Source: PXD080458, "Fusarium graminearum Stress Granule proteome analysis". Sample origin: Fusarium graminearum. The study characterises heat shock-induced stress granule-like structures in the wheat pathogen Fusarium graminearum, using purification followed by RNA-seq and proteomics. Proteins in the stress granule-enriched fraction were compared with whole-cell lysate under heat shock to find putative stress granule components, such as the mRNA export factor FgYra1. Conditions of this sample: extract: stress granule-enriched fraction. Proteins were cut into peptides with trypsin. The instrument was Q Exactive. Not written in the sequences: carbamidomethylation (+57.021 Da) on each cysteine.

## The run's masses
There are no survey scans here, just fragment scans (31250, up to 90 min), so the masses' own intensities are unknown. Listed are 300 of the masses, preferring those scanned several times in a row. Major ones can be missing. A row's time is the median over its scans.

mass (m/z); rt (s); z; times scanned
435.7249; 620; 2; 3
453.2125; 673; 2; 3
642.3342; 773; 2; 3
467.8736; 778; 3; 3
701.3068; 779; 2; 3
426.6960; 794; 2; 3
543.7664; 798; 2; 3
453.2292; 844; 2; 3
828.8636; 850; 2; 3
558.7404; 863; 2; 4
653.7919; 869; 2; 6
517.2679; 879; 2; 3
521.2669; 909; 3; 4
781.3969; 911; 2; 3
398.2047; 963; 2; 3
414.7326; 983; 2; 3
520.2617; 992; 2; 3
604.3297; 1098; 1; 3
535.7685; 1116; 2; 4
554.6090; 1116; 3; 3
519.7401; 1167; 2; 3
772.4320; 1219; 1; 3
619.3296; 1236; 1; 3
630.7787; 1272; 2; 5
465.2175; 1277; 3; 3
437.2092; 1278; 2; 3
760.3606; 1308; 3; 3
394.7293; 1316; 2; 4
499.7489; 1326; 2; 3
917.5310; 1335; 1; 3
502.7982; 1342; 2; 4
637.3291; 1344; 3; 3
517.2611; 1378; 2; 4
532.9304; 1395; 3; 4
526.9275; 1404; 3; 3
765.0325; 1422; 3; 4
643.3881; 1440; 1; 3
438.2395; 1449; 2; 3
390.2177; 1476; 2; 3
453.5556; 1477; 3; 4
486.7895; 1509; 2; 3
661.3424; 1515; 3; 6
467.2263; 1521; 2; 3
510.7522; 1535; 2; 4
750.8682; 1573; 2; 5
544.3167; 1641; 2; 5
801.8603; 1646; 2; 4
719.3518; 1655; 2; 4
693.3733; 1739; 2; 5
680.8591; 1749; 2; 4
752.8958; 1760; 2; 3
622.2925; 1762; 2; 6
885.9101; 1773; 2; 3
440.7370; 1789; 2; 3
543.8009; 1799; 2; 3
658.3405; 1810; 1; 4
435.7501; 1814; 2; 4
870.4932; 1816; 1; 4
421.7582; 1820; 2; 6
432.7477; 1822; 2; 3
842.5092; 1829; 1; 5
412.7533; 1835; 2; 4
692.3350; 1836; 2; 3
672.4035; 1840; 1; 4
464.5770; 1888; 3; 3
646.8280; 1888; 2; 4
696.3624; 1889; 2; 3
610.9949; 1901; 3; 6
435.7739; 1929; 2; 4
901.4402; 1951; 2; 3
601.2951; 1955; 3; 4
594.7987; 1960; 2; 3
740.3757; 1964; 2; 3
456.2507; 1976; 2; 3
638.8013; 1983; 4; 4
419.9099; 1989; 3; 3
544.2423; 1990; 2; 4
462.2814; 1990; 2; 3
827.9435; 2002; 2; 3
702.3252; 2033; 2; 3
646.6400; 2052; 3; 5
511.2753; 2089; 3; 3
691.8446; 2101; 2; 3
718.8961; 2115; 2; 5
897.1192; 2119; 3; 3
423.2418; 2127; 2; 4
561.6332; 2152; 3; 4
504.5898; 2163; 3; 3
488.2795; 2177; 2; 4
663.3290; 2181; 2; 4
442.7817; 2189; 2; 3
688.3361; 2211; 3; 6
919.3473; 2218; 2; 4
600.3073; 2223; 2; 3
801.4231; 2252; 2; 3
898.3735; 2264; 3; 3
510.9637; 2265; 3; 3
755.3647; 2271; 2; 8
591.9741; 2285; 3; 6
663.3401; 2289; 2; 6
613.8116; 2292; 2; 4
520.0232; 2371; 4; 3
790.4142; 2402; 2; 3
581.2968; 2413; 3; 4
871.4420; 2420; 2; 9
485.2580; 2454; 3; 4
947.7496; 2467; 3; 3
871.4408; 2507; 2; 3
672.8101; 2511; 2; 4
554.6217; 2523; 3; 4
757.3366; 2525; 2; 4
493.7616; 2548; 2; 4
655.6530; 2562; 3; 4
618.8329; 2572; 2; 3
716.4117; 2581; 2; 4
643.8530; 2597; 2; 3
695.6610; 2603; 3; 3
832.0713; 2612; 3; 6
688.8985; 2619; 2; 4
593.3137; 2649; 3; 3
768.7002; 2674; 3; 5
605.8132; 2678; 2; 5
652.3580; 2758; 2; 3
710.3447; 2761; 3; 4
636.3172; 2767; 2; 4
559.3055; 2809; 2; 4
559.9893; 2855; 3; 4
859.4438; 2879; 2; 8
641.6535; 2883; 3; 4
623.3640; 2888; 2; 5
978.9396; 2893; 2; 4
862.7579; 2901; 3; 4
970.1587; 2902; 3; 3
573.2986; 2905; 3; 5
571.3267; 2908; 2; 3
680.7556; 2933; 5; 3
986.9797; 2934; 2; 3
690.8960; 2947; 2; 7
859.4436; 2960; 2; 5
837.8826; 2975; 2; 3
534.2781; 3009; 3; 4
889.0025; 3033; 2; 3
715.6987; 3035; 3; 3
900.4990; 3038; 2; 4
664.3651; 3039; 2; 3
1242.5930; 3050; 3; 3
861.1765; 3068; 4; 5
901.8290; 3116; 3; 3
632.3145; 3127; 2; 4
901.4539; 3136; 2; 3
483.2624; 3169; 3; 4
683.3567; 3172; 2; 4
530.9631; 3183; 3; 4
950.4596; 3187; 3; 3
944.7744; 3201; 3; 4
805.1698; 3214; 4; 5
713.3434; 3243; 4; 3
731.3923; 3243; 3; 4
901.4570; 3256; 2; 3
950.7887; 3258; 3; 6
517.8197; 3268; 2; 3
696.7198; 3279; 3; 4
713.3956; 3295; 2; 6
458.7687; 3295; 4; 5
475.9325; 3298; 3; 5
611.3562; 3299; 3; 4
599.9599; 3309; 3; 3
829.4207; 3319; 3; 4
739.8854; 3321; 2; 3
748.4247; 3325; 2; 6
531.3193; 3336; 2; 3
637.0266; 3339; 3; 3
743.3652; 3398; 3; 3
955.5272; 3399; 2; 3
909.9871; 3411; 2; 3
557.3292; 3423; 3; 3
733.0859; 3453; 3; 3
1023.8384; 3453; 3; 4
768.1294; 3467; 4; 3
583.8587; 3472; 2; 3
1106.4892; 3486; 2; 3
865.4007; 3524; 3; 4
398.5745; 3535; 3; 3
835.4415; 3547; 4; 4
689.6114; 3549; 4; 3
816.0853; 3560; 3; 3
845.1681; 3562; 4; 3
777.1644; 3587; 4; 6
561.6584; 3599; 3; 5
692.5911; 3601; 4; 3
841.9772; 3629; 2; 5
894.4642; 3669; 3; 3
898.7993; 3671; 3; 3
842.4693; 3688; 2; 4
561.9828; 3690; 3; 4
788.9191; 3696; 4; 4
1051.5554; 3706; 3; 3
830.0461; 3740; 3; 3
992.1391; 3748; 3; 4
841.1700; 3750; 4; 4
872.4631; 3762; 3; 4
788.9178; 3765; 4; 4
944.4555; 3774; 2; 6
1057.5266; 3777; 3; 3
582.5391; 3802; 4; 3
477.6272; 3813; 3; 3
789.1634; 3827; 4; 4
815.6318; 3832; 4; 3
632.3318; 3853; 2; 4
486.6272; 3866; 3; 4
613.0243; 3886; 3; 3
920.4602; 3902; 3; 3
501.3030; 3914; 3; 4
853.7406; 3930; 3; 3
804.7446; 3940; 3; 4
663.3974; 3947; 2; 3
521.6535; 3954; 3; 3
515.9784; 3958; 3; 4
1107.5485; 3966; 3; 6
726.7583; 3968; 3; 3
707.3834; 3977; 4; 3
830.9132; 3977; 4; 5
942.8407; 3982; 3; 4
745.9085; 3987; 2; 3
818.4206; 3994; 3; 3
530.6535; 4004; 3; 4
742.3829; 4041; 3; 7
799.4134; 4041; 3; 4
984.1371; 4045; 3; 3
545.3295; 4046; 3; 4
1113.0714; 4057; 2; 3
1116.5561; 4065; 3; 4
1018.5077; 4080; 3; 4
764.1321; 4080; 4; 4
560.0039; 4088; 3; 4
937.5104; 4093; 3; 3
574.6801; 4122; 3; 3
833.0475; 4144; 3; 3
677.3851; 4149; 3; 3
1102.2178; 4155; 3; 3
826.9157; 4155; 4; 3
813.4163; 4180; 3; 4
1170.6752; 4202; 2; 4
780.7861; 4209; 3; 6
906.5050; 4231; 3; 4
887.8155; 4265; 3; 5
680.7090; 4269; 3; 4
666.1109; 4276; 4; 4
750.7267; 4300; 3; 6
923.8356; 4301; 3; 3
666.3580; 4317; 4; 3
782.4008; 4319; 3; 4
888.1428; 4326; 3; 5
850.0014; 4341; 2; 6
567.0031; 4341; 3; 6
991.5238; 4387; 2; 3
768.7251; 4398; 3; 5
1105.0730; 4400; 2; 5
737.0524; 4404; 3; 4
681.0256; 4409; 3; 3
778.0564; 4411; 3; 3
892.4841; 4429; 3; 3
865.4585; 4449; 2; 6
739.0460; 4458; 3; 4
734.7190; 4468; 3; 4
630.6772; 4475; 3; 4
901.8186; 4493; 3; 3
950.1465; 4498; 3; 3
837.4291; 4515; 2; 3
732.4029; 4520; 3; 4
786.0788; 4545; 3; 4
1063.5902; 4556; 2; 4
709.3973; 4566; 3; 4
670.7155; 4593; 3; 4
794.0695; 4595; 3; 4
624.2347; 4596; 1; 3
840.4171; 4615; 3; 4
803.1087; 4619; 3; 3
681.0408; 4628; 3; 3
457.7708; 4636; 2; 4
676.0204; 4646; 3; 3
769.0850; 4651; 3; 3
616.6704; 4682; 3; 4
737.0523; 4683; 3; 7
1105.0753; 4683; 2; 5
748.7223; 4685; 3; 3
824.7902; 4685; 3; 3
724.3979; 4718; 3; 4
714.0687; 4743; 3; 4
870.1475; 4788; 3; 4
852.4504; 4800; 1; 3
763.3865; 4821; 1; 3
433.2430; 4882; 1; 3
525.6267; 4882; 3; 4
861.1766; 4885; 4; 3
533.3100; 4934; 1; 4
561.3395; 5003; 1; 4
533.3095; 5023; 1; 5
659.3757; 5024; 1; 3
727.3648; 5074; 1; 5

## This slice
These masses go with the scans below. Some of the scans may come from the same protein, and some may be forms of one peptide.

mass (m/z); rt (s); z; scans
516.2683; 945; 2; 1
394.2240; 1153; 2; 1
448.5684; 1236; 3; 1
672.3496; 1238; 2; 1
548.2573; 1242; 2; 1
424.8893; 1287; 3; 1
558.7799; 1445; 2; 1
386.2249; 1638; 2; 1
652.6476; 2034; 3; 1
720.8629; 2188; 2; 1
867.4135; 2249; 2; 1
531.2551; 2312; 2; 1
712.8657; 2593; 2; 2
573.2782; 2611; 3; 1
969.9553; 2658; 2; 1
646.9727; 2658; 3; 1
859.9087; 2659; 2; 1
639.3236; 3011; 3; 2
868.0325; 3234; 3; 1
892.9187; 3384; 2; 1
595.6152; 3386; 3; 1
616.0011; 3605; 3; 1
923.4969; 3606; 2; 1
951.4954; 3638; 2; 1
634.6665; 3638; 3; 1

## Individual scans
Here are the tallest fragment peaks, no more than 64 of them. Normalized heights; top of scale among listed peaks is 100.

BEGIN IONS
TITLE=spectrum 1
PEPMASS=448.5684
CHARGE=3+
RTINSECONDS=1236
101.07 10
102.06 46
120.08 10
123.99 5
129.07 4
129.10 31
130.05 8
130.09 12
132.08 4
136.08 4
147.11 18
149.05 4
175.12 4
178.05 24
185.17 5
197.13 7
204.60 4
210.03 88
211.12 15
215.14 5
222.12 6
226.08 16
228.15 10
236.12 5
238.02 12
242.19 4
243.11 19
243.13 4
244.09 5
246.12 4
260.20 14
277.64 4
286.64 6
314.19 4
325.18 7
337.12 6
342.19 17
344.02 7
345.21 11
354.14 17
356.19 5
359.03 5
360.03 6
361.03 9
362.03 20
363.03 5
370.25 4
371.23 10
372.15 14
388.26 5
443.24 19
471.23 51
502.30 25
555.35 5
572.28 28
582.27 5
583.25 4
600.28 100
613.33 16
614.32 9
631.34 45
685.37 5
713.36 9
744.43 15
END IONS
Shortlist:
  ARNEEIENQLK, probability 99%
Source protein: Uncharacterized protein (FUG_LOCUS407374, A0A2H3HBK8, Gibberella zeae)
Ions assigned: 147.11 is y1, 260.20 is y2, 388.26 is y3, 502.30 is y4, 631.34 is y5, 744.43 is y6, 228.15 is b2, 342.19 is b3, 471.23 is b4, 236.12 is b4++, 600.28 is b5, 713.36 is b6, 129.10 is y1-H2O, 130.09 is y1-NH3, 242.19 is y2-H2O, 370.25 is y3-H2O, 371.23 is y3-NH3, 613.33 is y5-H2O, 211.12 is b2-NH3, 582.27 is b5-H2O, 583.25 is b5-NH3, 314.19 is a3, 443.24 is a4, 572.28 is a5, 685.37 is a6, 215.14 is internal EI-CO, 226.08 is internal NE-H2O, 243.11 is internal NQ, 243.13 is internal EI, 244.09 is internal NE, 354.14 is internal ENQ-H2O, 356.19 is internal NQL, 372.15 is internal ENQ, 101.07 is imm. Q, 102.06 is imm. E

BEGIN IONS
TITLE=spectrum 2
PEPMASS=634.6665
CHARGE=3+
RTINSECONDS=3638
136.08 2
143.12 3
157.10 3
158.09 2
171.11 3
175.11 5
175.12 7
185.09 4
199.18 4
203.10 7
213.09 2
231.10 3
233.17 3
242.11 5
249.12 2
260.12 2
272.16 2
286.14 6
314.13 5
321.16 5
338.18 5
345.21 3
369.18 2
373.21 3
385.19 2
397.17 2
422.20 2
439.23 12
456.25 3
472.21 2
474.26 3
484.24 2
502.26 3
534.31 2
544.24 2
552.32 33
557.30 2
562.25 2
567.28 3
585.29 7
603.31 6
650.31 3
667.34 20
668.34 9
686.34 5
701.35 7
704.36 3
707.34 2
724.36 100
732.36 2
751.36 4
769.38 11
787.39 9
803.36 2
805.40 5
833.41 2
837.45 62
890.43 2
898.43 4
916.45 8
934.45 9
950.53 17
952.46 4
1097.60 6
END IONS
Shortlist:
  TTGITETTFIIGDLTYR, probability 99%
Source protein: Uncharacterized protein (FUG_LOCUS407374, A0A2H3HBK8, Gibberella zeae)
Ions assigned: 175.12 is y1, 338.18 is y2, 439.23 is y3, 552.32 is y4, 667.34 is y5, 724.36 is y6, 837.45 is y7, 950.53 is y8, 1097.60 is y9, 203.10 is b2, 260.12 is b3, 373.21 is b4, 474.26 is b5, 603.31 is b6, 805.40 is b8, 952.46 is b9, 158.09 is y1-NH3, 321.16 is y2-NH3, 422.20 is y3-NH3, 534.31 is y4-H2O, 650.31 is y5-NH3, 707.34 is y6-NH3, 185.09 is b2-H2O, 242.11 is b3-H2O, 456.25 is b5-H2O, 585.29 is b6-H2O, 686.34 is b7-H2O, 787.39 is b8-H2O, 934.45 is b9-H2O, 175.11 is a2, 345.21 is a4, 143.12 is internal GI-CO, 171.11 is internal GI, 213.09 is internal TE-H2O, 231.10 is internal TE, 249.12 is internal TF, 272.16 is internal TGI, 286.14 is internal IGD, 136.08 is imm. Y

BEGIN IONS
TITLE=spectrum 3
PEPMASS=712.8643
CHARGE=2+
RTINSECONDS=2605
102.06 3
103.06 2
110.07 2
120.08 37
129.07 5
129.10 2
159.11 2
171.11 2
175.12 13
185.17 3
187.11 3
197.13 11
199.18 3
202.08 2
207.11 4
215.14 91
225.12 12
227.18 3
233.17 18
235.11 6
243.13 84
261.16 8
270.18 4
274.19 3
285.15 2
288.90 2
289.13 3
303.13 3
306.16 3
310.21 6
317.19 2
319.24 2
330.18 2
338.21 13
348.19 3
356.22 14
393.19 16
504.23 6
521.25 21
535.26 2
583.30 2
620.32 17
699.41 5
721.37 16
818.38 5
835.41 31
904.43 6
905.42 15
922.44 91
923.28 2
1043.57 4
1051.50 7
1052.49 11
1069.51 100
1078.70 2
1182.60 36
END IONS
Shortlist:
  EIIFSNTVQSMR, probability 99%
Source protein: Uncharacterized protein (FUG_LOCUS407374, A0A2H3HBK8, Gibberella zeae)
Ions assigned: 175.12 is y1, 306.16 is y2, 393.19 is y3, 521.25 is y4, 620.32 is y5, 721.37 is y6, 835.41 is y7, 922.44 is y8, 1069.51 is y9, 535.26 is y9++, 1182.60 is y10, 243.13 is b2, 356.22 is b3, 289.13 is y2-NH3, 504.23 is y4-NH3, 818.38 is y7-NH3, 904.43 is y8-H2O, 905.42 is y8-NH3, 1051.50 is y9-H2O, 1052.49 is y9-NH3, 225.12 is b2-H2O, 338.21 is b3-H2O, 102.06 is a1, 215.14 is a2, 199.18 is internal II-CO, 202.08 is internal SN, 207.11 is internal FS-CO, 227.18 is internal II, 233.17 is internal IF-CO, 235.11 is internal FS, 261.16 is internal IF, 303.13 is internal SNT, 348.19 is internal IFS, 120.08 is imm. F

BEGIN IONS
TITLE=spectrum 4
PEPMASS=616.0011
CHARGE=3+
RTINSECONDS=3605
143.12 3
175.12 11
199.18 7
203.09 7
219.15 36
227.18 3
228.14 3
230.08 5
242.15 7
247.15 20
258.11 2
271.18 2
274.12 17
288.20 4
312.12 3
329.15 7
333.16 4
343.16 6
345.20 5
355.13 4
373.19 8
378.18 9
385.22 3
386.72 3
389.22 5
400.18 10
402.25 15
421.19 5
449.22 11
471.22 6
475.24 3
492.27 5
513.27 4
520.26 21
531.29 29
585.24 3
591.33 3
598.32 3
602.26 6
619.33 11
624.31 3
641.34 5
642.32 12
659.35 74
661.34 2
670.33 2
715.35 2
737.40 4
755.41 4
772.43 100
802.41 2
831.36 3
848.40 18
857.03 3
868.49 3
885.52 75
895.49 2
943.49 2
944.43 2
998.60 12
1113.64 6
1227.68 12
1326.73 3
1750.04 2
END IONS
Shortlist:
  FVMAAVNDIIIQENLR, probability 99%
Source protein: Uncharacterized protein (FUG_LOCUS407374, A0A2H3HBK8, Gibberella zeae)
Ions assigned: 175.12 is y1, 288.20 is y2, 402.25 is y3, 531.29 is y4, 659.35 is y5, 772.43 is y6, 386.72 is y6++, 885.52 is y7, 998.60 is y8, 1113.64 is y9, 1227.68 is y10, 247.15 is b2, 378.18 is b3, 449.22 is b4, 520.26 is b5, 619.33 is b6, 848.40 is b8, 271.18 is y2-NH3, 385.22 is y3-NH3, 513.27 is y4-H2O, 641.34 is y5-H2O, 642.32 is y5-NH3, 755.41 is y6-NH3, 868.49 is y7-NH3, 219.15 is a2, 492.27 is a5, 591.33 is a6, 199.18 is internal II-CO, 203.09 is internal MA, 227.18 is internal II, 228.14 is internal NL, 230.08 is internal ND, 242.15 is internal IQ, 258.11 is internal QE, 274.12 is internal MAA, 329.15 is internal VND, 343.16 is internal NDI, 373.19 is internal VMAA, 400.18 is internal AVND

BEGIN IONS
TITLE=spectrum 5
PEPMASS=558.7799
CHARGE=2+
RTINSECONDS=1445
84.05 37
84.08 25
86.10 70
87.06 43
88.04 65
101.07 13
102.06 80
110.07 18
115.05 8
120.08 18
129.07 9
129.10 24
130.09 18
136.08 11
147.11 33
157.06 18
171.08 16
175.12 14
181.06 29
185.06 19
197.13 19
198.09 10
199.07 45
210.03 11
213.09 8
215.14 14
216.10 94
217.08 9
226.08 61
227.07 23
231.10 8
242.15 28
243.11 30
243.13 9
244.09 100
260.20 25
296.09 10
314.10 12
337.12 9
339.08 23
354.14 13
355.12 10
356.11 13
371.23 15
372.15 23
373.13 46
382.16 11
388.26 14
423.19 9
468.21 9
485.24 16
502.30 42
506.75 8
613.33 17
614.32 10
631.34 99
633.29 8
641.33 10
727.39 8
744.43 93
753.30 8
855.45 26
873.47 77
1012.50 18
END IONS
Against scan 1, the neutral mass is about 227.14 Da lighter. Shared peaks include scan 1's y1, y2, y3, y4, y5 and y6. Moved by the same mass: that scan's b4 to 244.09 (b2 here), b5 to 373.13 (b3 here).
Shortlist:
  NEEIENQLK, probability 99%
Source protein: Uncharacterized protein (FUG_LOCUS407374, A0A2H3HBK8, Gibberella zeae)
Ions assigned: 147.11 is y1, 260.20 is y2, 388.26 is y3, 502.30 is y4, 631.34 is y5, 744.43 is y6, 873.47 is y7, 244.09 is b2, 373.13 is b3, 129.10 is y1-H2O, 130.09 is y1-NH3, 371.23 is y3-NH3, 613.33 is y5-H2O, 614.32 is y5-NH3, 727.39 is y6-NH3, 855.45 is y7-H2O, 226.08 is b2-H2O, 227.07 is b2-NH3, 355.12 is b3-H2O, 356.11 is b3-NH3, 468.21 is b4-H2O, 87.06 is a1, 216.10 is a2, 215.14 is internal EI-CO, 242.15 is internal QL, 243.11 is internal NQ, 243.13 is internal EI, 485.24 is internal IENQ, 84.05 is imm. E-H2O, 84.08 is imm. K-NH3, 86.10 is imm. L/I, 101.07 is imm. Q, 102.06 is imm. E

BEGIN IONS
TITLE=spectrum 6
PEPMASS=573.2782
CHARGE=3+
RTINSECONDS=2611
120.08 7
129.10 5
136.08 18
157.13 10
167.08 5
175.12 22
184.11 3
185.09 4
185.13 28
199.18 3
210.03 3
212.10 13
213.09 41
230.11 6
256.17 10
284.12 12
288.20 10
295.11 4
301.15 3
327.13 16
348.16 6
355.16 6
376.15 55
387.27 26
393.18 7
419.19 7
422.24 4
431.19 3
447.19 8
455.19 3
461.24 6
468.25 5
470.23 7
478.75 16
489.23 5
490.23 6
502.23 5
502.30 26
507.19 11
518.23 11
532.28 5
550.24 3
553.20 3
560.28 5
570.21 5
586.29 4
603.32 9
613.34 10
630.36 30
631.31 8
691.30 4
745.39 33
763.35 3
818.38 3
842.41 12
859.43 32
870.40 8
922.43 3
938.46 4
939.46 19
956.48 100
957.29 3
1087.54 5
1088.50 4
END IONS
Shortlist:
  IAAPDYMPNDQDVLR, probability 99%
Source protein: Uncharacterized protein (FUG_LOCUS407374, A0A2H3HBK8, Gibberella zeae)
Ions assigned: 175.12 is y1, 288.20 is y2, 387.27 is y3, 502.30 is y4, 630.36 is y5, 745.39 is y6, 859.43 is y7, 956.48 is y8, 478.75 is y8++, 185.13 is b2, 256.17 is b3, 468.25 is b5, 631.31 is b6, 842.41 is y7-NH3, 939.46 is y8-NH3, 470.23 is y8-NH3++, 157.13 is a2, 603.32 is a6, 184.11 is internal PN-CO, 185.09 is internal PD-CO, 212.10 is internal PN, 213.09 is internal PD, 284.12 is internal APD, 295.11 is internal YM, 327.13 is internal PND, 355.16 is internal AAPD, 376.15 is internal PDY, 447.19 is internal APDY, 507.19 is internal PDYM, 570.21 is internal PNDQD, 136.08 is imm. Y

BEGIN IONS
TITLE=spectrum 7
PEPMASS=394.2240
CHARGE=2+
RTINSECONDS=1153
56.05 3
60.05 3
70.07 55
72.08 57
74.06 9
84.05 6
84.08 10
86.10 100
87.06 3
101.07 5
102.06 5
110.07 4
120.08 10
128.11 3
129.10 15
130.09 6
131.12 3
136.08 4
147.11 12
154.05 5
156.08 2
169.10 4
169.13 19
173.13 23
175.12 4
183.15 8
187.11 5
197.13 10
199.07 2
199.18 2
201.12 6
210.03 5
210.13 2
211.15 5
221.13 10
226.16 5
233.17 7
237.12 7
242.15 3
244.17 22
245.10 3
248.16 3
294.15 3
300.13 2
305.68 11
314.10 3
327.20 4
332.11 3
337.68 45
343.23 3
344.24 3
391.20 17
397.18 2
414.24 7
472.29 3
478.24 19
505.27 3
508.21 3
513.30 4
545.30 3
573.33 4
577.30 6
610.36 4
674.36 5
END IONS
Shortlist:
  LPVSPM(ox)K, probability 99%
Source protein: Uncharacterized protein (FUG_LOCUS407374, A0A2H3HBK8, Gibberella zeae)
Ions assigned: 147.11 is y1, 294.15 is y2, 391.20 is y3, 478.24 is y4, 577.30 is y5, 674.36 is y6, 337.68 is y6++, 211.15 is b2, 129.10 is y1-H2O, 130.09 is y1-NH3, 327.20 is y3-CH4SO, 414.24 is y4-CH4SO, 513.30 is y5-CH4SO, 610.36 is y6-CH4SO, 305.68 is y6-CH4SO++, 183.15 is a2, 169.10 is internal VS-H2O, 169.13 is internal PV-CO, 187.11 is internal VS, 197.13 is internal PV, 245.10 is internal PM(ox), 60.05 is imm. S, 70.07 is imm. P, 72.08 is imm. V, 84.08 is imm. K-NH3, 86.10 is imm. L/I

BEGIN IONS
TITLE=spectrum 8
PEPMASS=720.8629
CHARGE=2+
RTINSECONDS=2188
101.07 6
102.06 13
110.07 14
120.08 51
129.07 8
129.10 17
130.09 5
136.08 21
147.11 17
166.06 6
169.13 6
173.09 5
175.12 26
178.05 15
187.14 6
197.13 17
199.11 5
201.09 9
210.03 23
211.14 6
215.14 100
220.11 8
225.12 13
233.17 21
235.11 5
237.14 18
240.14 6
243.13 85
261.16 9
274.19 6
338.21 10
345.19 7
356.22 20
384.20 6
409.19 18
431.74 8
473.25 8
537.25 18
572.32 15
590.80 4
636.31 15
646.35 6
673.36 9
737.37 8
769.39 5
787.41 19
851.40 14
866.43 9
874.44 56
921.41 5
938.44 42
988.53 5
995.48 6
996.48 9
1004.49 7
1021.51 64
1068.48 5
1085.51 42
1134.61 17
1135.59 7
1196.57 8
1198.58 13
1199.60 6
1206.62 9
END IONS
Compared with scan 3, the neutral mass is about 16.00 Da heavier. Shared peaks include scan 3's b2, b3 and y1. Shifted by that mass: that scan's y3 to 409.19, y4 to 537.25, y5 to 636.31, y6 to 737.37, y7 to 851.40.
Shortlist:
  EIIFSNTVQSM(ox)R, probability 99%
Source protein: Uncharacterized protein (FUG_LOCUS407374, A0A2H3HBK8, Gibberella zeae)
Ions assigned: 175.12 is y1, 409.19 is y3, 537.25 is y4, 636.31 is y5, 737.37 is y6, 851.40 is y7, 938.44 is y8, 1085.51 is y9, 243.13 is b2, 356.22 is b3, 345.19 is y3-CH4SO, 473.25 is y4-CH4SO, 572.32 is y5-CH4SO, 673.36 is y6-CH4SO, 787.41 is y7-CH4SO, 874.44 is y8-CH4SO, 921.41 is y8-NH3, 1021.51 is y9-CH4SO, 1068.48 is y9-NH3, 590.80 is y10-H2O++, 225.12 is b2-H2O, 338.21 is b3-H2O, 102.06 is a1, 215.14 is a2, 233.17 is internal IF-CO, 235.11 is internal FS, 261.16 is internal IF, 101.07 is imm. Q, 120.08 is imm. F

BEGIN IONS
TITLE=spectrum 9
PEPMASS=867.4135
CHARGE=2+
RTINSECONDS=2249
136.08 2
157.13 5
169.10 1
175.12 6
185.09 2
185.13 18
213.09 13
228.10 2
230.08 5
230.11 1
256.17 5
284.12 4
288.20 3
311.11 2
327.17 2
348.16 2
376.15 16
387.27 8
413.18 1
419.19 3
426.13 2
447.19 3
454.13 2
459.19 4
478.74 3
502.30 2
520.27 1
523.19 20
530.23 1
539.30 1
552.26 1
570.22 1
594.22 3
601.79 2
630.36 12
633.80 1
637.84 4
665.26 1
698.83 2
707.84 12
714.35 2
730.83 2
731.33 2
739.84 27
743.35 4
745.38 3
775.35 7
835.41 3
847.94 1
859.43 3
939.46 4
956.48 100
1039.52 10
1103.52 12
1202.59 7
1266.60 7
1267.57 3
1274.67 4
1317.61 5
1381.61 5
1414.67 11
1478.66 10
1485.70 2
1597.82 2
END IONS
Relative to scan 6, the neutral mass is about 16.00 Da heavier. Recurring here: scan 6's y2, y3, y4, y5, y6, y7, y8 and y8++.
Shortlist:
  IAAPDYM(ox)PNDQDVLR, probability 99%
Source protein: Uncharacterized protein (FUG_LOCUS407374, A0A2H3HBK8, Gibberella zeae)
Ions assigned: 175.12 is y1, 288.20 is y2, 387.27 is y3, 502.30 is y4, 630.36 is y5, 745.38 is y6, 859.43 is y7, 956.48 is y8, 478.74 is y8++, 1103.52 is y9, 552.26 is y9++, 633.80 is y10++, 1381.61 is y11, 1478.66 is y12, 739.84 is y12++, 775.35 is y13++, 185.13 is b2, 256.17 is b3, 939.46 is y8-NH3, 1039.52 is y9-CH4SO, 520.27 is y9-CH4SO++, 1202.59 is y10-CH4SO, 601.79 is y10-CH4SO++, 1317.61 is y11-CH4SO, 1414.67 is y12-CH4SO, 707.84 is y12-CH4SO++, 730.83 is y12-H2O++, 731.33 is y12-NH3++, 1485.70 is y13-CH4SO, 743.35 is y13-CH4SO++, 714.35 is b7-CH4SO, 157.13 is a2, 835.41 is precursor-CH4SO++, 169.10 is internal AP, 185.09 is internal PD-CO, 213.09 is internal PD, 284.12 is internal APD, 311.11 is internal YM(ox), 376.15 is internal PDY, 426.13 is internal DYM(ox), 447.19 is internal APDY, 523.19 is internal PDYM(ox), 570.22 is internal PNDQD, 136.08 is imm. Y

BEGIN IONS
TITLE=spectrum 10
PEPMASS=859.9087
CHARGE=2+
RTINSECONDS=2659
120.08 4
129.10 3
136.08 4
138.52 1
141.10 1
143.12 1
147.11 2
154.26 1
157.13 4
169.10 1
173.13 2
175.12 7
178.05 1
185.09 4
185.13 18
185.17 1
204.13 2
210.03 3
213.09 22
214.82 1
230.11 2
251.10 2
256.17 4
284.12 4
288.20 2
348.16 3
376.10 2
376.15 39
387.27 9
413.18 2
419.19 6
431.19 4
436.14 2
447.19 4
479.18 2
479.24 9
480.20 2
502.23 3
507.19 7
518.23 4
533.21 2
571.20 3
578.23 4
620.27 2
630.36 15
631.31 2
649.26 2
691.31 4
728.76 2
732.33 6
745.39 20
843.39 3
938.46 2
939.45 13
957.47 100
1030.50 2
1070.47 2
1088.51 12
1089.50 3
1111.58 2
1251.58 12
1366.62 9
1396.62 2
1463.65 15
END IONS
Relative to scan 6, this peptide measures about 0.99 Da heavier. Recurring here: that scan's b2, b3, b6, y1, y2, y3, y5 and y6. Moved by the same mass, divided by the ion's charge: scan 6's y8 to 957.47, y8++ to 479.24.
Shortlist:
  IAAPDYMPN(deam)DQDVLR, probability 99%
Source protein: Uncharacterized protein (FUG_LOCUS407374, A0A2H3HBK8, Gibberella zeae)
Ions assigned: 175.12 is y1, 288.20 is y2, 387.27 is y3, 630.36 is y5, 745.39 is y6, 957.47 is y8, 479.24 is y8++, 1088.51 is y9, 1251.58 is y10, 1463.65 is y12, 732.33 is y12++, 185.13 is b2, 256.17 is b3, 631.31 is b6, 843.39 is y7-NH3, 939.45 is y8-H2O, 157.13 is a2, 141.10 is internal AP-CO, 169.10 is internal AP, 185.09 is internal PD-CO, 213.09 is internal PD, 284.12 is internal APD, 376.15 is internal PDY, 447.19 is internal APDY, 507.19 is internal PDYM, 571.20 is internal PN(deam)DQD, 136.08 is imm. Y

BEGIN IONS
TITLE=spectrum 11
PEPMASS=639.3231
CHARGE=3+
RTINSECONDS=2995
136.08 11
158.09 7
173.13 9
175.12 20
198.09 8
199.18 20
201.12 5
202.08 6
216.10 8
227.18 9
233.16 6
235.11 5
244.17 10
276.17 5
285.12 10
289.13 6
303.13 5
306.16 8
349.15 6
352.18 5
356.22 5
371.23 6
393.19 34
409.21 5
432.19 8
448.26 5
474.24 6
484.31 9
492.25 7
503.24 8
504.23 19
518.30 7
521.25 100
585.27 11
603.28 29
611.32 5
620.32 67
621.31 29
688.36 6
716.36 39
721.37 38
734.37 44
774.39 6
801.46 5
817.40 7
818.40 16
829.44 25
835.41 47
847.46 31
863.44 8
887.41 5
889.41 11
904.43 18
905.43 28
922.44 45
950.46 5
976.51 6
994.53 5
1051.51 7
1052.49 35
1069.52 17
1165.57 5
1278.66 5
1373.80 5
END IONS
Relative to scan 3, this peptide measures about 491.23 Da heavier. The peaks in common include that scan's y2, y3, y4, y5, y6, y7, y8 and y9. Shifted by that mass: that scan's b2 to 734.37 (b6 here), b3 to 847.46 (b7 here).
Shortlist:
  ESFKEIIFSNTVQSMR, probability 99%
Source protein: Uncharacterized protein (FUG_LOCUS407374, A0A2H3HBK8, Gibberella zeae)
Ions assigned: 175.12 is y1, 306.16 is y2, 393.19 is y3, 521.25 is y4, 620.32 is y5, 721.37 is y6, 835.41 is y7, 922.44 is y8, 1069.52 is y9, 492.25 is b4, 734.37 is b6, 847.46 is b7, 994.53 is b8, 158.09 is y1-NH3, 289.13 is y2-NH3, 503.24 is y4-H2O, 504.23 is y4-NH3, 352.18 is y6-H2O++, 817.40 is y7-H2O, 409.21 is y7-H2O++, 904.43 is y8-H2O, 905.43 is y8-NH3, 1051.51 is y9-H2O, 1052.49 is y9-NH3, 1165.57 is y10-NH3, 474.24 is b4-H2O, 603.28 is b5-H2O, 716.36 is b6-H2O, 829.44 is b7-H2O, 976.51 is b8-H2O, 173.13 is internal TV-CO, 198.09 is internal NT-H2O, 199.18 is internal II-CO, 201.12 is internal TV, 202.08 is internal SN, 216.10 is internal NT, 227.18 is internal II, 235.11 is internal SF, 276.17 is internal FK, 285.12 is internal SNT-H2O, 303.13 is internal SNT, 349.15 is internal FSN, 356.22 is internal EII, 371.23 is internal KEI, 484.31 is internal KEII, 518.30 is internal FKEI

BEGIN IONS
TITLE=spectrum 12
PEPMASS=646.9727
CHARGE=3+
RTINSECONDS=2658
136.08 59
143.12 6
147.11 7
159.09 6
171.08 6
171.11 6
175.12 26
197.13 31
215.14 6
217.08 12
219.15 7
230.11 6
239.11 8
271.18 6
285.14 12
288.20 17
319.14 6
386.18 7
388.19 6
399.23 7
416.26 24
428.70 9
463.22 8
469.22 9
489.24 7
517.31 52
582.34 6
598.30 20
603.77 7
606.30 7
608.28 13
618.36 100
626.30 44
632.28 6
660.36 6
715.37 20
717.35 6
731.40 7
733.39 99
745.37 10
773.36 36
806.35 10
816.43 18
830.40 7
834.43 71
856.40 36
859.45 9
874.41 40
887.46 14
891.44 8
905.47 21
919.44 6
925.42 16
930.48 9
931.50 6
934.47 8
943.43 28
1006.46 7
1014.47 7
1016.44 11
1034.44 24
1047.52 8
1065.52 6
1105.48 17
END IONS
Shortlist:
  (pyro)-QIYTHFTCATDTTQIR, probability 99%
Source protein: Uncharacterized protein (FUG_LOCUS407374, A0A2H3HBK8, Gibberella zeae)
Ions assigned: 175.12 is y1, 288.20 is y2, 416.26 is y3, 517.31 is y4, 618.36 is y5, 733.39 is y6, 834.43 is y7, 905.47 is y8, 388.19 is b3, 489.24 is b4, 626.30 is b5, 773.36 is b6, 874.41 is b7, 1034.44 is b8, 1105.48 is b9, 603.77 is b10++, 271.18 is y2-NH3, 399.23 is y3-NH3, 715.37 is y6-H2O, 816.43 is y7-H2O, 887.46 is y8-H2O, 608.28 is b5-H2O, 856.40 is b7-H2O, 428.70 is b7-H2O++, 1016.44 is b8-H2O, 197.13 is a2, 598.30 is a5, 745.37 is a6, 1006.46 is a8, 217.08 is internal TD, 230.11 is internal TQ, 239.11 is internal TH, 285.14 is internal HF, 386.18 is internal THF, 136.08 is imm. Y

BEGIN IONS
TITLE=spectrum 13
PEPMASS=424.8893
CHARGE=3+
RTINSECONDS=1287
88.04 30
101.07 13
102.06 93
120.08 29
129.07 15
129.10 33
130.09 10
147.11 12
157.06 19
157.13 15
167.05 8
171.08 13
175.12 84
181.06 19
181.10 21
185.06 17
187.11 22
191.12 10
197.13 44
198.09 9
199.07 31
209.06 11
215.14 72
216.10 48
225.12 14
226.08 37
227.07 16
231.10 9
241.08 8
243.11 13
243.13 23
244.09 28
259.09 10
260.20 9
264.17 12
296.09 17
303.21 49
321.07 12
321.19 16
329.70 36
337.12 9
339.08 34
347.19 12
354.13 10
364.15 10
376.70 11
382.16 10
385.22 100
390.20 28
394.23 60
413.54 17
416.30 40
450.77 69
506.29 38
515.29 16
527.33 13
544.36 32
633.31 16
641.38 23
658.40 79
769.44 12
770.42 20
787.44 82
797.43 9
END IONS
Relative to scan 5, this peptide measures about 156.10 Da heavier. Recurring here: that scan's b2. Moved by the same mass: that scan's y1 to 303.21 (y2 here), y2 to 416.30 (y3 here), y3 to 544.36 (y4 here), y4 to 658.40 (y5 here), y5 to 787.44 (y6 here).
Shortlist:
  NEEIENQLKR, probability 99%
Source protein: Uncharacterized protein (FUG_LOCUS407374, A0A2H3HBK8, Gibberella zeae)
Ions assigned: 175.12 is y1, 303.21 is y2, 416.30 is y3, 544.36 is y4, 658.40 is y5, 329.70 is y5++, 787.44 is y6, 394.23 is y6++, 450.77 is y7++, 515.29 is y8++, 244.09 is b2, 527.33 is y4-NH3, 264.17 is y4-NH3++, 641.38 is y5-NH3, 321.19 is y5-NH3++, 769.44 is y6-H2O, 770.42 is y6-NH3, 385.22 is y6-H2O++, 506.29 is y8-H2O++, 226.08 is b2-H2O, 227.07 is b2-NH3, 216.10 is a2, 215.14 is internal EI-CO, 225.12 is internal EI-H2O, 231.10 is internal EE-CO, 241.08 is internal EE-H2O, 243.11 is internal NQ, 243.13 is internal EI, 259.09 is internal EE, 101.07 is imm. Q, 102.06 is imm. E

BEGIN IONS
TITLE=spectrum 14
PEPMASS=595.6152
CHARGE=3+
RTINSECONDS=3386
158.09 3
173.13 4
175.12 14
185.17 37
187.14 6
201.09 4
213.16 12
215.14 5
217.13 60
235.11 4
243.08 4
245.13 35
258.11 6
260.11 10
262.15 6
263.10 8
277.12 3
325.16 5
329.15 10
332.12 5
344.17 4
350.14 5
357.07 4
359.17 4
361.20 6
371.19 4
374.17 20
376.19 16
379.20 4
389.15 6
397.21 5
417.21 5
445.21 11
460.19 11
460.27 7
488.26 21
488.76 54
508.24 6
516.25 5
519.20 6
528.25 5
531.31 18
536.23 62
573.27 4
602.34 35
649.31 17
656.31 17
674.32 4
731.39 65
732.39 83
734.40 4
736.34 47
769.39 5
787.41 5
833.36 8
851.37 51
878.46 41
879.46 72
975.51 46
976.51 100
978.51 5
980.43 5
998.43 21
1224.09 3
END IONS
Shortlist:
  MQEALTLFDSICNSR, probability 99%
Source protein: Uncharacterized protein (FUG_LOCUS407374, A0A2H3HBK8, Gibberella zeae)
Ions assigned: 175.12 is y1, 262.15 is y2, 376.19 is y3, 536.23 is y4, 649.31 is y5, 325.16 is y5++, 736.34 is y6, 851.37 is y7, 998.43 is y8, 260.11 is b2, 389.15 is b3, 460.19 is b4, 573.27 is b5, 674.32 is b6, 787.41 is b7, 158.09 is y1-NH3, 245.13 is y2-NH3, 359.17 is y3-NH3, 519.20 is y4-NH3, 833.36 is y7-H2O, 980.43 is y8-H2O, 243.08 is b2-NH3, 656.31 is b6-H2O, 769.39 is b7-H2O, 329.15 is internal QEA, 332.12 is internal FDS-H2O, 350.14 is internal FDS
Likely co-fragmented peptide: VLPFEAAVWR/2 at m/z 594.33, with 213.16 is b2, 361.20 is y2, 460.27 is y3, 531.31 is y4, 602.34 is y5, 731.39 is y6, 878.46 is y7, 975.51 is y8

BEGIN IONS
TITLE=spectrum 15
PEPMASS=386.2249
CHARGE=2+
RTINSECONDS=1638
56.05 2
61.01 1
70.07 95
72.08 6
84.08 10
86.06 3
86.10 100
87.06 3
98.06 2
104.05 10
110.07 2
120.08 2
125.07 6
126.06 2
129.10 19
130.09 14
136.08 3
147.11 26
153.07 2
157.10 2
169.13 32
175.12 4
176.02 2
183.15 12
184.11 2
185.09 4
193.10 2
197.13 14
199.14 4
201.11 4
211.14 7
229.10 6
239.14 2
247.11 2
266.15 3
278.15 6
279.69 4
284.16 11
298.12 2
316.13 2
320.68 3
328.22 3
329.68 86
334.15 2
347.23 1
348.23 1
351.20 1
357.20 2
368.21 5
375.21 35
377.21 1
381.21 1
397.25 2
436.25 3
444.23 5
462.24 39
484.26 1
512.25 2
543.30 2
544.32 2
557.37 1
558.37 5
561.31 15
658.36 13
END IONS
Relative to scan 7, this peptide measures about 16.00 Da lighter. The peaks in common include that scan's b2 and y1. Shifted by that mass: that scan's y2 to 278.15, y3 to 375.21, y4 to 462.24, y5 to 561.31, y6 to 658.36.
Shortlist:
  LPVSPMK, probability 99%
Source protein: Uncharacterized protein (FUG_LOCUS407374, A0A2H3HBK8, Gibberella zeae)
Ions assigned: 147.11 is y1, 278.15 is y2, 375.21 is y3, 462.24 is y4, 561.31 is y5, 658.36 is y6, 329.68 is y6++, 211.14 is b2, 397.25 is b4, 129.10 is y1-H2O, 130.09 is y1-NH3, 357.20 is y3-H2O, 444.23 is y4-H2O, 543.30 is y5-H2O, 320.68 is y6-H2O++, 183.15 is a2, 157.10 is internal SP-CO, 169.13 is internal PV-CO, 185.09 is internal SP, 197.13 is internal PV, 201.11 is internal PM-CO, 229.10 is internal PM, 266.15 is internal PVS-H2O, 284.16 is internal PVS, 298.12 is internal SPM-H2O, 316.13 is internal SPM, 381.21 is internal PVSP, 512.25 is internal PVSPM, 70.07 is imm. P, 72.08 is imm. V, 84.08 is imm. K-NH3, 86.10 is imm. L/I, 104.05 is imm. M

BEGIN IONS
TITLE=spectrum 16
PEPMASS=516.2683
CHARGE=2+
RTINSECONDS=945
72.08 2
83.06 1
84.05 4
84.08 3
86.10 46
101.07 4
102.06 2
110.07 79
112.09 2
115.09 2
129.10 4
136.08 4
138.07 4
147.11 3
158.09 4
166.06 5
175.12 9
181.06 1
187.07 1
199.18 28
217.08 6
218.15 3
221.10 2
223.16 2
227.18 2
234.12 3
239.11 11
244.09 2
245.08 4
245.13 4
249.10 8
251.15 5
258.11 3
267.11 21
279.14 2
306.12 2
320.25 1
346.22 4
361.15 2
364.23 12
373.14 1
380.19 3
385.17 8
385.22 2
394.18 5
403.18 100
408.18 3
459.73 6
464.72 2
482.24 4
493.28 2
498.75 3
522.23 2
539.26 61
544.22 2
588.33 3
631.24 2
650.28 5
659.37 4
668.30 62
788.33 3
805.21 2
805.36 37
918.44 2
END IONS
Shortlist:
  LIHEGGYSR, probability 99%
Source protein: Uncharacterized protein (FUG_LOCUS407374, A0A2H3HBK8, Gibberella zeae)
Ions assigned: 175.12 is y1, 482.24 is y4, 539.26 is y5, 668.30 is y6, 805.36 is y7, 403.18 is y7++, 918.44 is y8, 459.73 is y8++, 227.18 is b2, 364.23 is b3, 493.28 is b4, 158.09 is y1-NH3, 245.13 is y2-NH3, 408.18 is y3-NH3, 522.23 is y5-NH3, 650.28 is y6-H2O, 788.33 is y7-NH3, 394.18 is y7-H2O++, 346.22 is b3-H2O, 199.18 is a2, 187.07 is internal EG, 223.16 is internal IH-CO, 239.11 is internal HE-CO, 244.09 is internal EGG, 249.10 is internal HE-H2O, 251.15 is internal IH, 267.11 is internal HE, 380.19 is internal IHE, 84.05 is imm. E-H2O, 86.10 is imm. L/I, 102.06 is imm. E, 110.07 is imm. H, 112.09 is imm. R-NH3, 136.08 is imm. Y

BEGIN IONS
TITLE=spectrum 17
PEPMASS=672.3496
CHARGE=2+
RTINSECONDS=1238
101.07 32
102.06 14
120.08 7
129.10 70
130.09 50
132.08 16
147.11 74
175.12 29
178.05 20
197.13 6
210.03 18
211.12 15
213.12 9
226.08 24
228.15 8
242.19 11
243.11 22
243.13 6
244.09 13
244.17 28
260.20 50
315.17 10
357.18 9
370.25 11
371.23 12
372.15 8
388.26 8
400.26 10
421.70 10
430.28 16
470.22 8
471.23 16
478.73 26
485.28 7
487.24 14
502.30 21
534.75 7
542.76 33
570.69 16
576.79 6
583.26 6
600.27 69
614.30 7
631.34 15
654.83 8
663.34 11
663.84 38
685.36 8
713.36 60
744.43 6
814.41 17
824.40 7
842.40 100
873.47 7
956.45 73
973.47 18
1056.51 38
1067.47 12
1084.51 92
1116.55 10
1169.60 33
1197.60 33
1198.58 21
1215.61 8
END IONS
The same neutral mass as scan 1, in a different charge state and at about the same time. The peaks in common include scan 1's b5, b6, y1, y2, y3, y4, y5 and y6.
Shortlist:
  ARNEEIENQLK, probability 99%
Source protein: Uncharacterized protein (FUG_LOCUS407374, A0A2H3HBK8, Gibberella zeae)
Ions assigned: 147.11 is y1, 260.20 is y2, 388.26 is y3, 502.30 is y4, 631.34 is y5, 744.43 is y6, 873.47 is y7, 1116.55 is y9, 228.15 is b2, 471.23 is b4, 600.27 is b5, 713.36 is b6, 357.18 is b6++, 842.40 is b7, 421.70 is b7++, 956.45 is b8, 478.73 is b8++, 1084.51 is b9, 542.76 is b9++, 1197.60 is b10, 129.10 is y1-H2O, 130.09 is y1-NH3, 242.19 is y2-H2O, 370.25 is y3-H2O, 371.23 is y3-NH3, 485.28 is y4-NH3, 211.12 is b2-NH3, 470.22 is b8-NH3++, 1067.47 is b9-NH3, 685.36 is a6, 814.41 is a7, 1056.51 is a9, 1169.60 is a10, 663.34 is precursor-H2O++, 663.84 is precursor-NH3++, 226.08 is internal NE-H2O, 243.11 is internal NQ, 243.13 is internal EI, 244.09 is internal NE, 372.15 is internal ENQ, 101.07 is imm. Q, 102.06 is imm. E

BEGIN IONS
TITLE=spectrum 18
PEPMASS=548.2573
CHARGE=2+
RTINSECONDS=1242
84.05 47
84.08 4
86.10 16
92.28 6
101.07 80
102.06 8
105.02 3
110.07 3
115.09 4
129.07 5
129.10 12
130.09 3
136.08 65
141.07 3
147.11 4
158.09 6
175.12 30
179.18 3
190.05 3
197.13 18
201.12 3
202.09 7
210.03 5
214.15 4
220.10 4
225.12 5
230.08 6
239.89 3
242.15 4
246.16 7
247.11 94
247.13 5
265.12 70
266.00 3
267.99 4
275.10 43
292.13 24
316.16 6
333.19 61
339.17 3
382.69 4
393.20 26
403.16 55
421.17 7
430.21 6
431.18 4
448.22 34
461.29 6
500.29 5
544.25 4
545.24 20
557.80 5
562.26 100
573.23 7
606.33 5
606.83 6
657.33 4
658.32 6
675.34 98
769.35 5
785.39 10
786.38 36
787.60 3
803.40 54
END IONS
Shortlist:
  EYQLNDSAR, probability 99%
Source protein: Uncharacterized protein (FUG_LOCUS407374, A0A2H3HBK8, Gibberella zeae)
Ions assigned: 175.12 is y1, 246.16 is y2, 333.19 is y3, 448.22 is y4, 562.26 is y5, 675.34 is y6, 803.40 is y7, 421.17 is b3, 158.09 is y1-NH3, 316.16 is y3-NH3, 430.21 is y4-H2O, 544.25 is y5-H2O, 545.24 is y5-NH3, 657.33 is y6-H2O, 658.32 is y6-NH3, 785.39 is y7-H2O, 786.38 is y7-NH3, 393.20 is y7-H2O++, 275.10 is b2-H2O, 403.16 is b3-H2O, 102.06 is a1, 265.12 is a2, 214.15 is internal QL-CO, 230.08 is internal ND, 242.15 is internal QL, 292.13 is internal YQ, 84.05 is imm. E-H2O, 86.10 is imm. L/I, 101.07 is imm. Q, 136.08 is imm. Y

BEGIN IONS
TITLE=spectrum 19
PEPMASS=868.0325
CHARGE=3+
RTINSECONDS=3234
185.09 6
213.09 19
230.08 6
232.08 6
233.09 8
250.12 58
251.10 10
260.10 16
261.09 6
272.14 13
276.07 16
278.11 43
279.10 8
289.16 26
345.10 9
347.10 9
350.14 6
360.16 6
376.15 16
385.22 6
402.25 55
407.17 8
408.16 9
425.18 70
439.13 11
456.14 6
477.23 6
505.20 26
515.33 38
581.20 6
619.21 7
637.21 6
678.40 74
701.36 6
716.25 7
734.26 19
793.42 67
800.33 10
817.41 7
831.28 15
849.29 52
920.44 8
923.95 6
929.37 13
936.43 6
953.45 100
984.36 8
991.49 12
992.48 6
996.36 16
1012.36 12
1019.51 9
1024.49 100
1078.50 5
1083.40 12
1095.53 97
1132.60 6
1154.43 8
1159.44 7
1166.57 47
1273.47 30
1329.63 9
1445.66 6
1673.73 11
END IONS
Shortlist:
  NYFPDYEGGDDYAAACDYILNR, probability 99%
Source protein: Uncharacterized protein (FUG_LOCUS407374, A0A2H3HBK8, Gibberella zeae)
Ions assigned: 289.16 is y2, 402.25 is y3, 515.33 is y4, 678.40 is y5, 793.42 is y6, 953.45 is y7, 477.23 is y7++, 1024.49 is y8, 1095.53 is y9, 1166.57 is y10, 1329.63 is y11, 1673.73 is y15, 278.11 is b2, 425.18 is b3, 800.33 is b6, 929.37 is b7, 1273.47 is b11, 272.14 is y2-NH3, 385.22 is y3-NH3, 936.43 is y7-NH3, 1078.50 is y9-NH3, 260.10 is b2-H2O, 261.09 is b2-NH3, 407.17 is b3-H2O, 408.16 is b3-NH3, 250.12 is a2, 185.09 is internal PD-CO, 213.09 is internal PD, 230.08 is internal GGD, 232.08 is internal AC, 276.07 is internal CD, 279.10 is internal DY, 345.10 is internal GGDD, 347.10 is internal ACD, 350.14 is internal YEG, 360.16 is internal FPD, 376.15 is internal PDY, 439.13 is internal CDY, 505.20 is internal PDYE

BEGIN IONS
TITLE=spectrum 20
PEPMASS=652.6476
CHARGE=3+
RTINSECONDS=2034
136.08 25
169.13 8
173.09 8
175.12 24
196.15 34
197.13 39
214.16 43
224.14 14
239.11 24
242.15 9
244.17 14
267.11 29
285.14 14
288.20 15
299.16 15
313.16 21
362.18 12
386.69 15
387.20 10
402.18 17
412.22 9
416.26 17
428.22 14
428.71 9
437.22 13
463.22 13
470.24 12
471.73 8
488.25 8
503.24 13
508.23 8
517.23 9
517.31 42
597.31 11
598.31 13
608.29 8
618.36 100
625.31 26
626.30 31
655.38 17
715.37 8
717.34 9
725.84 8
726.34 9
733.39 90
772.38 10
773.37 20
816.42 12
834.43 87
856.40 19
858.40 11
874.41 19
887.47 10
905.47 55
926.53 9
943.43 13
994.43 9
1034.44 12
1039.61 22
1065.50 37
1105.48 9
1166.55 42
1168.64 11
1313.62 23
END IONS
Relative to scan 12, this peptide measures about 17.02 Da heavier. Recurring here: scan 12's y1, y2, y3, y4, y5, y6, y7 and y8.
Shortlist:
  QIYTHFTCATDTTQIR, probability 99%
Source protein: Uncharacterized protein (FUG_LOCUS407374, A0A2H3HBK8, Gibberella zeae)
Ions assigned: 175.12 is y1, 288.20 is y2, 416.26 is y3, 517.31 is y4, 618.36 is y5, 733.39 is y6, 834.43 is y7, 905.47 is y8, 1065.50 is y9, 1166.55 is y10, 1313.62 is y11, 725.84 is y12++, 242.15 is b2, 715.37 is y6-H2O, 816.42 is y7-H2O, 224.14 is b2-H2O, 387.20 is b3-H2O, 488.25 is b4-H2O, 625.31 is b5-H2O, 626.30 is b5-NH3, 313.16 is b5-H2O++, 772.38 is b6-H2O, 773.37 is b6-NH3, 386.69 is b6-H2O++, 874.41 is b7-NH3, 437.22 is b7-H2O++, 1034.44 is b8-NH3, 517.23 is b8-H2O++, 1105.48 is b9-NH3, 214.16 is a2, 173.09 is internal AT, 239.11 is internal TH, 285.14 is internal HF, 402.18 is internal YTH, 136.08 is imm. Y

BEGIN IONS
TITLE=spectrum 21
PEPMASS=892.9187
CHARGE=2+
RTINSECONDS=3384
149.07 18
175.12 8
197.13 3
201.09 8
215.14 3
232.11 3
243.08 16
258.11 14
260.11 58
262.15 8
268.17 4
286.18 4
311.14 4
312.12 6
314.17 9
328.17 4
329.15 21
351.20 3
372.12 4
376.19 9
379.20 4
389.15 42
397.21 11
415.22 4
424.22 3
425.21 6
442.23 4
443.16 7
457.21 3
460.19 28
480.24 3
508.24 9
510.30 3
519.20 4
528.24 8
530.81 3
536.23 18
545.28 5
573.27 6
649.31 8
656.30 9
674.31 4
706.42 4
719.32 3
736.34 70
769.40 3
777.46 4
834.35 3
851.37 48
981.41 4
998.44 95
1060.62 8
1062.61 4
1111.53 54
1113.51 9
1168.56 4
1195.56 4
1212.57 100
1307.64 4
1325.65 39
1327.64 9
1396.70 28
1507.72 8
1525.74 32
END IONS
The same neutral mass as scan 14, at another charge and at about the same time. Recurring here: scan 14's y1, y2, y3, y4, y5, y6, y7 and y8.
Shortlist:
  MQEALTLFDSICNSR, probability 99%
Source protein: Uncharacterized protein (FUG_LOCUS407374, A0A2H3HBK8, Gibberella zeae)
Ions assigned: 175.12 is y1, 262.15 is y2, 376.19 is y3, 536.23 is y4, 649.31 is y5, 736.34 is y6, 851.37 is y7, 998.44 is y8, 1111.53 is y9, 1212.57 is y10, 1325.65 is y11, 1396.70 is y12, 1525.74 is y13, 260.11 is b2, 389.15 is b3, 460.19 is b4, 573.27 is b5, 674.31 is b6, 519.20 is y4-NH3, 719.32 is y6-NH3, 834.35 is y7-NH3, 981.41 is y8-NH3, 1307.64 is y11-H2O, 1507.72 is y13-H2O, 243.08 is b2-NH3, 372.12 is b3-NH3, 443.16 is b4-NH3, 656.30 is b6-H2O, 769.40 is b7-H2O, 232.11 is a2, 545.28 is a5, 197.13 is internal LT-H2O, 201.09 is internal EA, 215.14 is internal LT, 258.11 is internal QE, 268.17 is internal ALT-H2O, 286.18 is internal ALT, 311.14 is internal QEA-H2O, 314.17 is internal EAL, 329.15 is internal QEA, 415.22 is internal EALT, 442.23 is internal QEAL

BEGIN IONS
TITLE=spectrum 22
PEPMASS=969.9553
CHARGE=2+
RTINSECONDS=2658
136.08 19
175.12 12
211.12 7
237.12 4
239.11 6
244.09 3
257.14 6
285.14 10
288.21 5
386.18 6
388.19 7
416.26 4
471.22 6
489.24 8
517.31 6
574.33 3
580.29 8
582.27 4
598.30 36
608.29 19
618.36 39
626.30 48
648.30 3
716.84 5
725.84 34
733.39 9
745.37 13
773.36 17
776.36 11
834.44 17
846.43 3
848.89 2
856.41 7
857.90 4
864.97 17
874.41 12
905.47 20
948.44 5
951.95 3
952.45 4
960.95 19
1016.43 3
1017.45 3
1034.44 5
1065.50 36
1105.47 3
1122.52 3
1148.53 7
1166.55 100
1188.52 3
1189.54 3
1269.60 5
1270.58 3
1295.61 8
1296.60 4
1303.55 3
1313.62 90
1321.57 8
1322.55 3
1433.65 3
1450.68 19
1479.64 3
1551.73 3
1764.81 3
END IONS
Same neutral mass as scan 12, in a different charge state and at about the same time. Shared peaks include that scan's y1, y2, y3, y4, y5, y6, y7 and y8.
Shortlist:
  (pyro)-QIYTHFTCATDTTQIR, probability 99%
Source protein: Uncharacterized protein (FUG_LOCUS407374, A0A2H3HBK8, Gibberella zeae)
Ions assigned: 175.12 is y1, 288.21 is y2, 416.26 is y3, 517.31 is y4, 618.36 is y5, 733.39 is y6, 834.44 is y7, 905.47 is y8, 1065.50 is y9, 1166.55 is y10, 1313.62 is y11, 1450.68 is y12, 725.84 is y12++, 1551.73 is y13, 776.36 is y13++, 857.90 is y14++, 388.19 is b3, 489.24 is b4, 626.30 is b5, 773.36 is b6, 874.41 is b7, 1034.44 is b8, 1321.57 is b11, 1764.81 is b15, 1148.53 is y10-H2O, 1295.61 is y11-H2O, 1296.60 is y11-NH3, 648.30 is y11-H2O++, 1433.65 is y12-NH3, 716.84 is y12-H2O++, 848.89 is y14-H2O++, 471.22 is b4-H2O, 608.29 is b5-H2O, 856.41 is b7-H2O, 1016.43 is b8-H2O, 1188.52 is b10-H2O, 1303.55 is b11-H2O, 598.30 is a5, 745.37 is a6, 960.95 is precursor-H2O++, 211.12 is internal TH-CO, 239.11 is internal TH, 257.14 is internal HF-CO, 285.14 is internal HF, 386.18 is internal THF, 136.08 is imm. Y, 1017.45 is b8-H2O 13C

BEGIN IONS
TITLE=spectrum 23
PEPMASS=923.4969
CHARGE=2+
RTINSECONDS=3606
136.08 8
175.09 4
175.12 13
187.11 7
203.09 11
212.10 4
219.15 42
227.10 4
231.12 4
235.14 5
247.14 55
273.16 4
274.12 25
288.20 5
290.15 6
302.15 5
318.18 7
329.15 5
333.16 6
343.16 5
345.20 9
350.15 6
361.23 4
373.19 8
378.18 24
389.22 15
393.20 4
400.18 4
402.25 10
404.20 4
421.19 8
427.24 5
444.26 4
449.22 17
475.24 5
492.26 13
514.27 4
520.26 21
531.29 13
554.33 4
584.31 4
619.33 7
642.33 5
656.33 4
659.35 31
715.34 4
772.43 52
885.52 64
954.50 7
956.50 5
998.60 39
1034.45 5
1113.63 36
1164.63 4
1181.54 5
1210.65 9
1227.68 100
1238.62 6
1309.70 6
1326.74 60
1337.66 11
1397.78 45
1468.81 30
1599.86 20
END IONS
The same neutral mass as scan 4, in a different charge state and at about the same time. The peaks in common include scan 4's y3, y4, y5, y6, y7, y8, y9 and y10.
Shortlist:
  FVMAAVNDIIIQENLR, probability 99%
Source protein: Uncharacterized protein (FUG_LOCUS407374, A0A2H3HBK8, Gibberella zeae)
Ions assigned: 175.12 is y1, 288.20 is y2, 402.25 is y3, 531.29 is y4, 659.35 is y5, 772.43 is y6, 885.52 is y7, 998.60 is y8, 1113.63 is y9, 1227.68 is y10, 1326.74 is y11, 1397.78 is y12, 1468.81 is y13, 1599.86 is y14, 247.14 is b2, 378.18 is b3, 449.22 is b4, 520.26 is b5, 619.33 is b6, 514.27 is y4-NH3, 642.33 is y5-NH3, 1210.65 is y10-NH3, 1309.70 is y11-NH3, 219.15 is a2, 175.09 is internal MA-CO, 203.09 is internal MA, 231.12 is internal VM, 274.12 is internal MAA, 302.15 is internal VMA, 329.15 is internal VND, 343.16 is internal NDI, 373.19 is internal VMAA, 400.18 is internal AVND

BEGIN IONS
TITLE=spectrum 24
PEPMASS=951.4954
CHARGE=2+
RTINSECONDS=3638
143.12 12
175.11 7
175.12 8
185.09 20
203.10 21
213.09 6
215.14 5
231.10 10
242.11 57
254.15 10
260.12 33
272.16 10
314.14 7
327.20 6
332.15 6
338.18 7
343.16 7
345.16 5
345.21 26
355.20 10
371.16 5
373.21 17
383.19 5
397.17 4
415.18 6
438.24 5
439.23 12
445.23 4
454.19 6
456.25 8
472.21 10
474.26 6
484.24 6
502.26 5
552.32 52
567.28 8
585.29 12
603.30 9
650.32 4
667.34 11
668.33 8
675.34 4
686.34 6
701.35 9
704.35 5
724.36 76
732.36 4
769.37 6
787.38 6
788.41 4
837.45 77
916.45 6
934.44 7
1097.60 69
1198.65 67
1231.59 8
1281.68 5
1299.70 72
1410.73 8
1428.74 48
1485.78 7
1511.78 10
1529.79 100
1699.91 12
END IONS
The same neutral mass as scan 2, at another charge and at about the same time. Shared peaks include scan 2's y1, y2, y3, y4, y5, y6, y7 and y9.
Shortlist:
  TTGITETTFIIGDLTYR, probability 99%
Source protein: Uncharacterized protein (FUG_LOCUS407374, A0A2H3HBK8, Gibberella zeae)
Ions assigned: 175.12 is y1, 338.18 is y2, 439.23 is y3, 552.32 is y4, 667.34 is y5, 724.36 is y6, 837.45 is y7, 1097.60 is y9, 1198.65 is y10, 1299.70 is y11, 1428.74 is y12, 1529.79 is y13, 203.10 is b2, 260.12 is b3, 373.21 is b4, 474.26 is b5, 603.30 is b6, 704.35 is b7, 650.32 is y5-NH3, 1281.68 is y11-H2O, 1410.73 is y12-H2O, 1511.78 is y13-H2O, 185.09 is b2-H2O, 242.11 is b3-H2O, 355.20 is b4-H2O, 456.25 is b5-H2O, 585.29 is b6-H2O, 686.34 is b7-H2O, 787.38 is b8-H2O, 175.11 is a2, 345.21 is a4, 213.09 is internal TE-H2O, 215.14 is internal IT, 231.10 is internal TE, 254.15 is internal TGI-H2O, 272.16 is internal TGI, 314.14 is internal TET-H2O, 332.15 is internal TET, 445.23 is internal ITET

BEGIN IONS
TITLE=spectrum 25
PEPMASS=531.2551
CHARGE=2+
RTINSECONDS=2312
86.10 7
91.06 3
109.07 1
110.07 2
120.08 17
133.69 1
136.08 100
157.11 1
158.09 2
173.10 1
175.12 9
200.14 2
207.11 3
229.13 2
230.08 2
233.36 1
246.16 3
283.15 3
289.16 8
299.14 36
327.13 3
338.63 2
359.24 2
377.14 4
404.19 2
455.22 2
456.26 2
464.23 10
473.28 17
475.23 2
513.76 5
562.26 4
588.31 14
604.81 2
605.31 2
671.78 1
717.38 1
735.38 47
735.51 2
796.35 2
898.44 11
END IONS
Shortlist:
  YYFDNIAR, probability 99%
Source protein: Uncharacterized protein (FUG_LOCUS407374, A0A2H3HBK8, Gibberella zeae)
Ions assigned: 175.12 is y1, 246.16 is y2, 359.24 is y3, 473.28 is y4, 588.31 is y5, 735.38 is y6, 898.44 is y7, 327.13 is b2, 157.11 is y1-H2O, 158.09 is y1-NH3, 229.13 is y2-NH3, 456.26 is y4-NH3, 299.14 is a2, 230.08 is internal DN, 377.14 is internal FDN, 86.10 is imm. L/I, 120.08 is imm. F, 136.08 is imm. Y

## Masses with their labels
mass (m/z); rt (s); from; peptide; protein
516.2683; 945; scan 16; LIHEGGYSR; Uncharacterized protein (A0A2H3HBK8)
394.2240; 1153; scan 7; LPVSPM(ox)K; Uncharacterized protein (A0A2H3HBK8)
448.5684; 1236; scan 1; ARNEEIENQLK; Uncharacterized protein (A0A2H3HBK8)
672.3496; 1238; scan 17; ARNEEIENQLK; Uncharacterized protein (A0A2H3HBK8)
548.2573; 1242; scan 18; EYQLNDSAR; Uncharacterized protein (A0A2H3HBK8)
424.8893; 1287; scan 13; NEEIENQLKR; Uncharacterized protein (A0A2H3HBK8)
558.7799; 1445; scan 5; NEEIENQLK; Uncharacterized protein (A0A2H3HBK8)
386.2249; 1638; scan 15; LPVSPMK; Uncharacterized protein (A0A2H3HBK8)
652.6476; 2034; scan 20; QIYTHFTCATDTTQIR; Uncharacterized protein (A0A2H3HBK8)
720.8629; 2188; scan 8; EIIFSNTVQSM(ox)R; Uncharacterized protein (A0A2H3HBK8)
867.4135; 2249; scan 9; IAAPDYM(ox)PNDQDVLR; Uncharacterized protein (A0A2H3HBK8)
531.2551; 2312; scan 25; YYFDNIAR; Uncharacterized protein (A0A2H3HBK8)
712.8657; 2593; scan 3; EIIFSNTVQSMR; Uncharacterized protein (A0A2H3HBK8)
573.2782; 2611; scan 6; IAAPDYMPNDQDVLR; Uncharacterized protein (A0A2H3HBK8)
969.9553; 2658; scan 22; (pyro)-QIYTHFTCATDTTQIR; Uncharacterized protein (A0A2H3HBK8)
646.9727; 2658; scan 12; (pyro)-QIYTHFTCATDTTQIR; Uncharacterized protein (A0A2H3HBK8)
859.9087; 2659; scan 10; IAAPDYMPN(deam)DQDVLR; Uncharacterized protein (A0A2H3HBK8)
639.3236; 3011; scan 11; ESFKEIIFSNTVQSMR; Uncharacterized protein (A0A2H3HBK8)
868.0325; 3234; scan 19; NYFPDYEGGDDYAAACDYILNR; Uncharacterized protein (A0A2H3HBK8)
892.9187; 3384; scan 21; MQEALTLFDSICNSR; Uncharacterized protein (A0A2H3HBK8)
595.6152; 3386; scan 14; MQEALTLFDSICNSR; Uncharacterized protein (A0A2H3HBK8)
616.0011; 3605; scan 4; FVMAAVNDIIIQENLR; Uncharacterized protein (A0A2H3HBK8)
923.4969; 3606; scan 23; FVMAAVNDIIIQENLR; Uncharacterized protein (A0A2H3HBK8)
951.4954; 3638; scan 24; TTGITETTFIIGDLTYR; Uncharacterized protein (A0A2H3HBK8)
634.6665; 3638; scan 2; TTGITETTFIIGDLTYR; Uncharacterized protein (A0A2H3HBK8)

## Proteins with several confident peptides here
- Scans 1, 2, 3, 4, 5, 6, 7, 8, 9, 10, 11, 12, 13, 14, 15, 16, 17, 18, 19, 20, 21, 22, 23, 24 and 25: 15 peptides of Uncharacterized protein (FUG_LOCUS407374, A0A2H3HBK8, Gibberella zeae). These scans cover residues 14-25, 55-63, 67-82, 145-176, 181-197, 243-257, 278-306 and 317-348 of its 353 residues.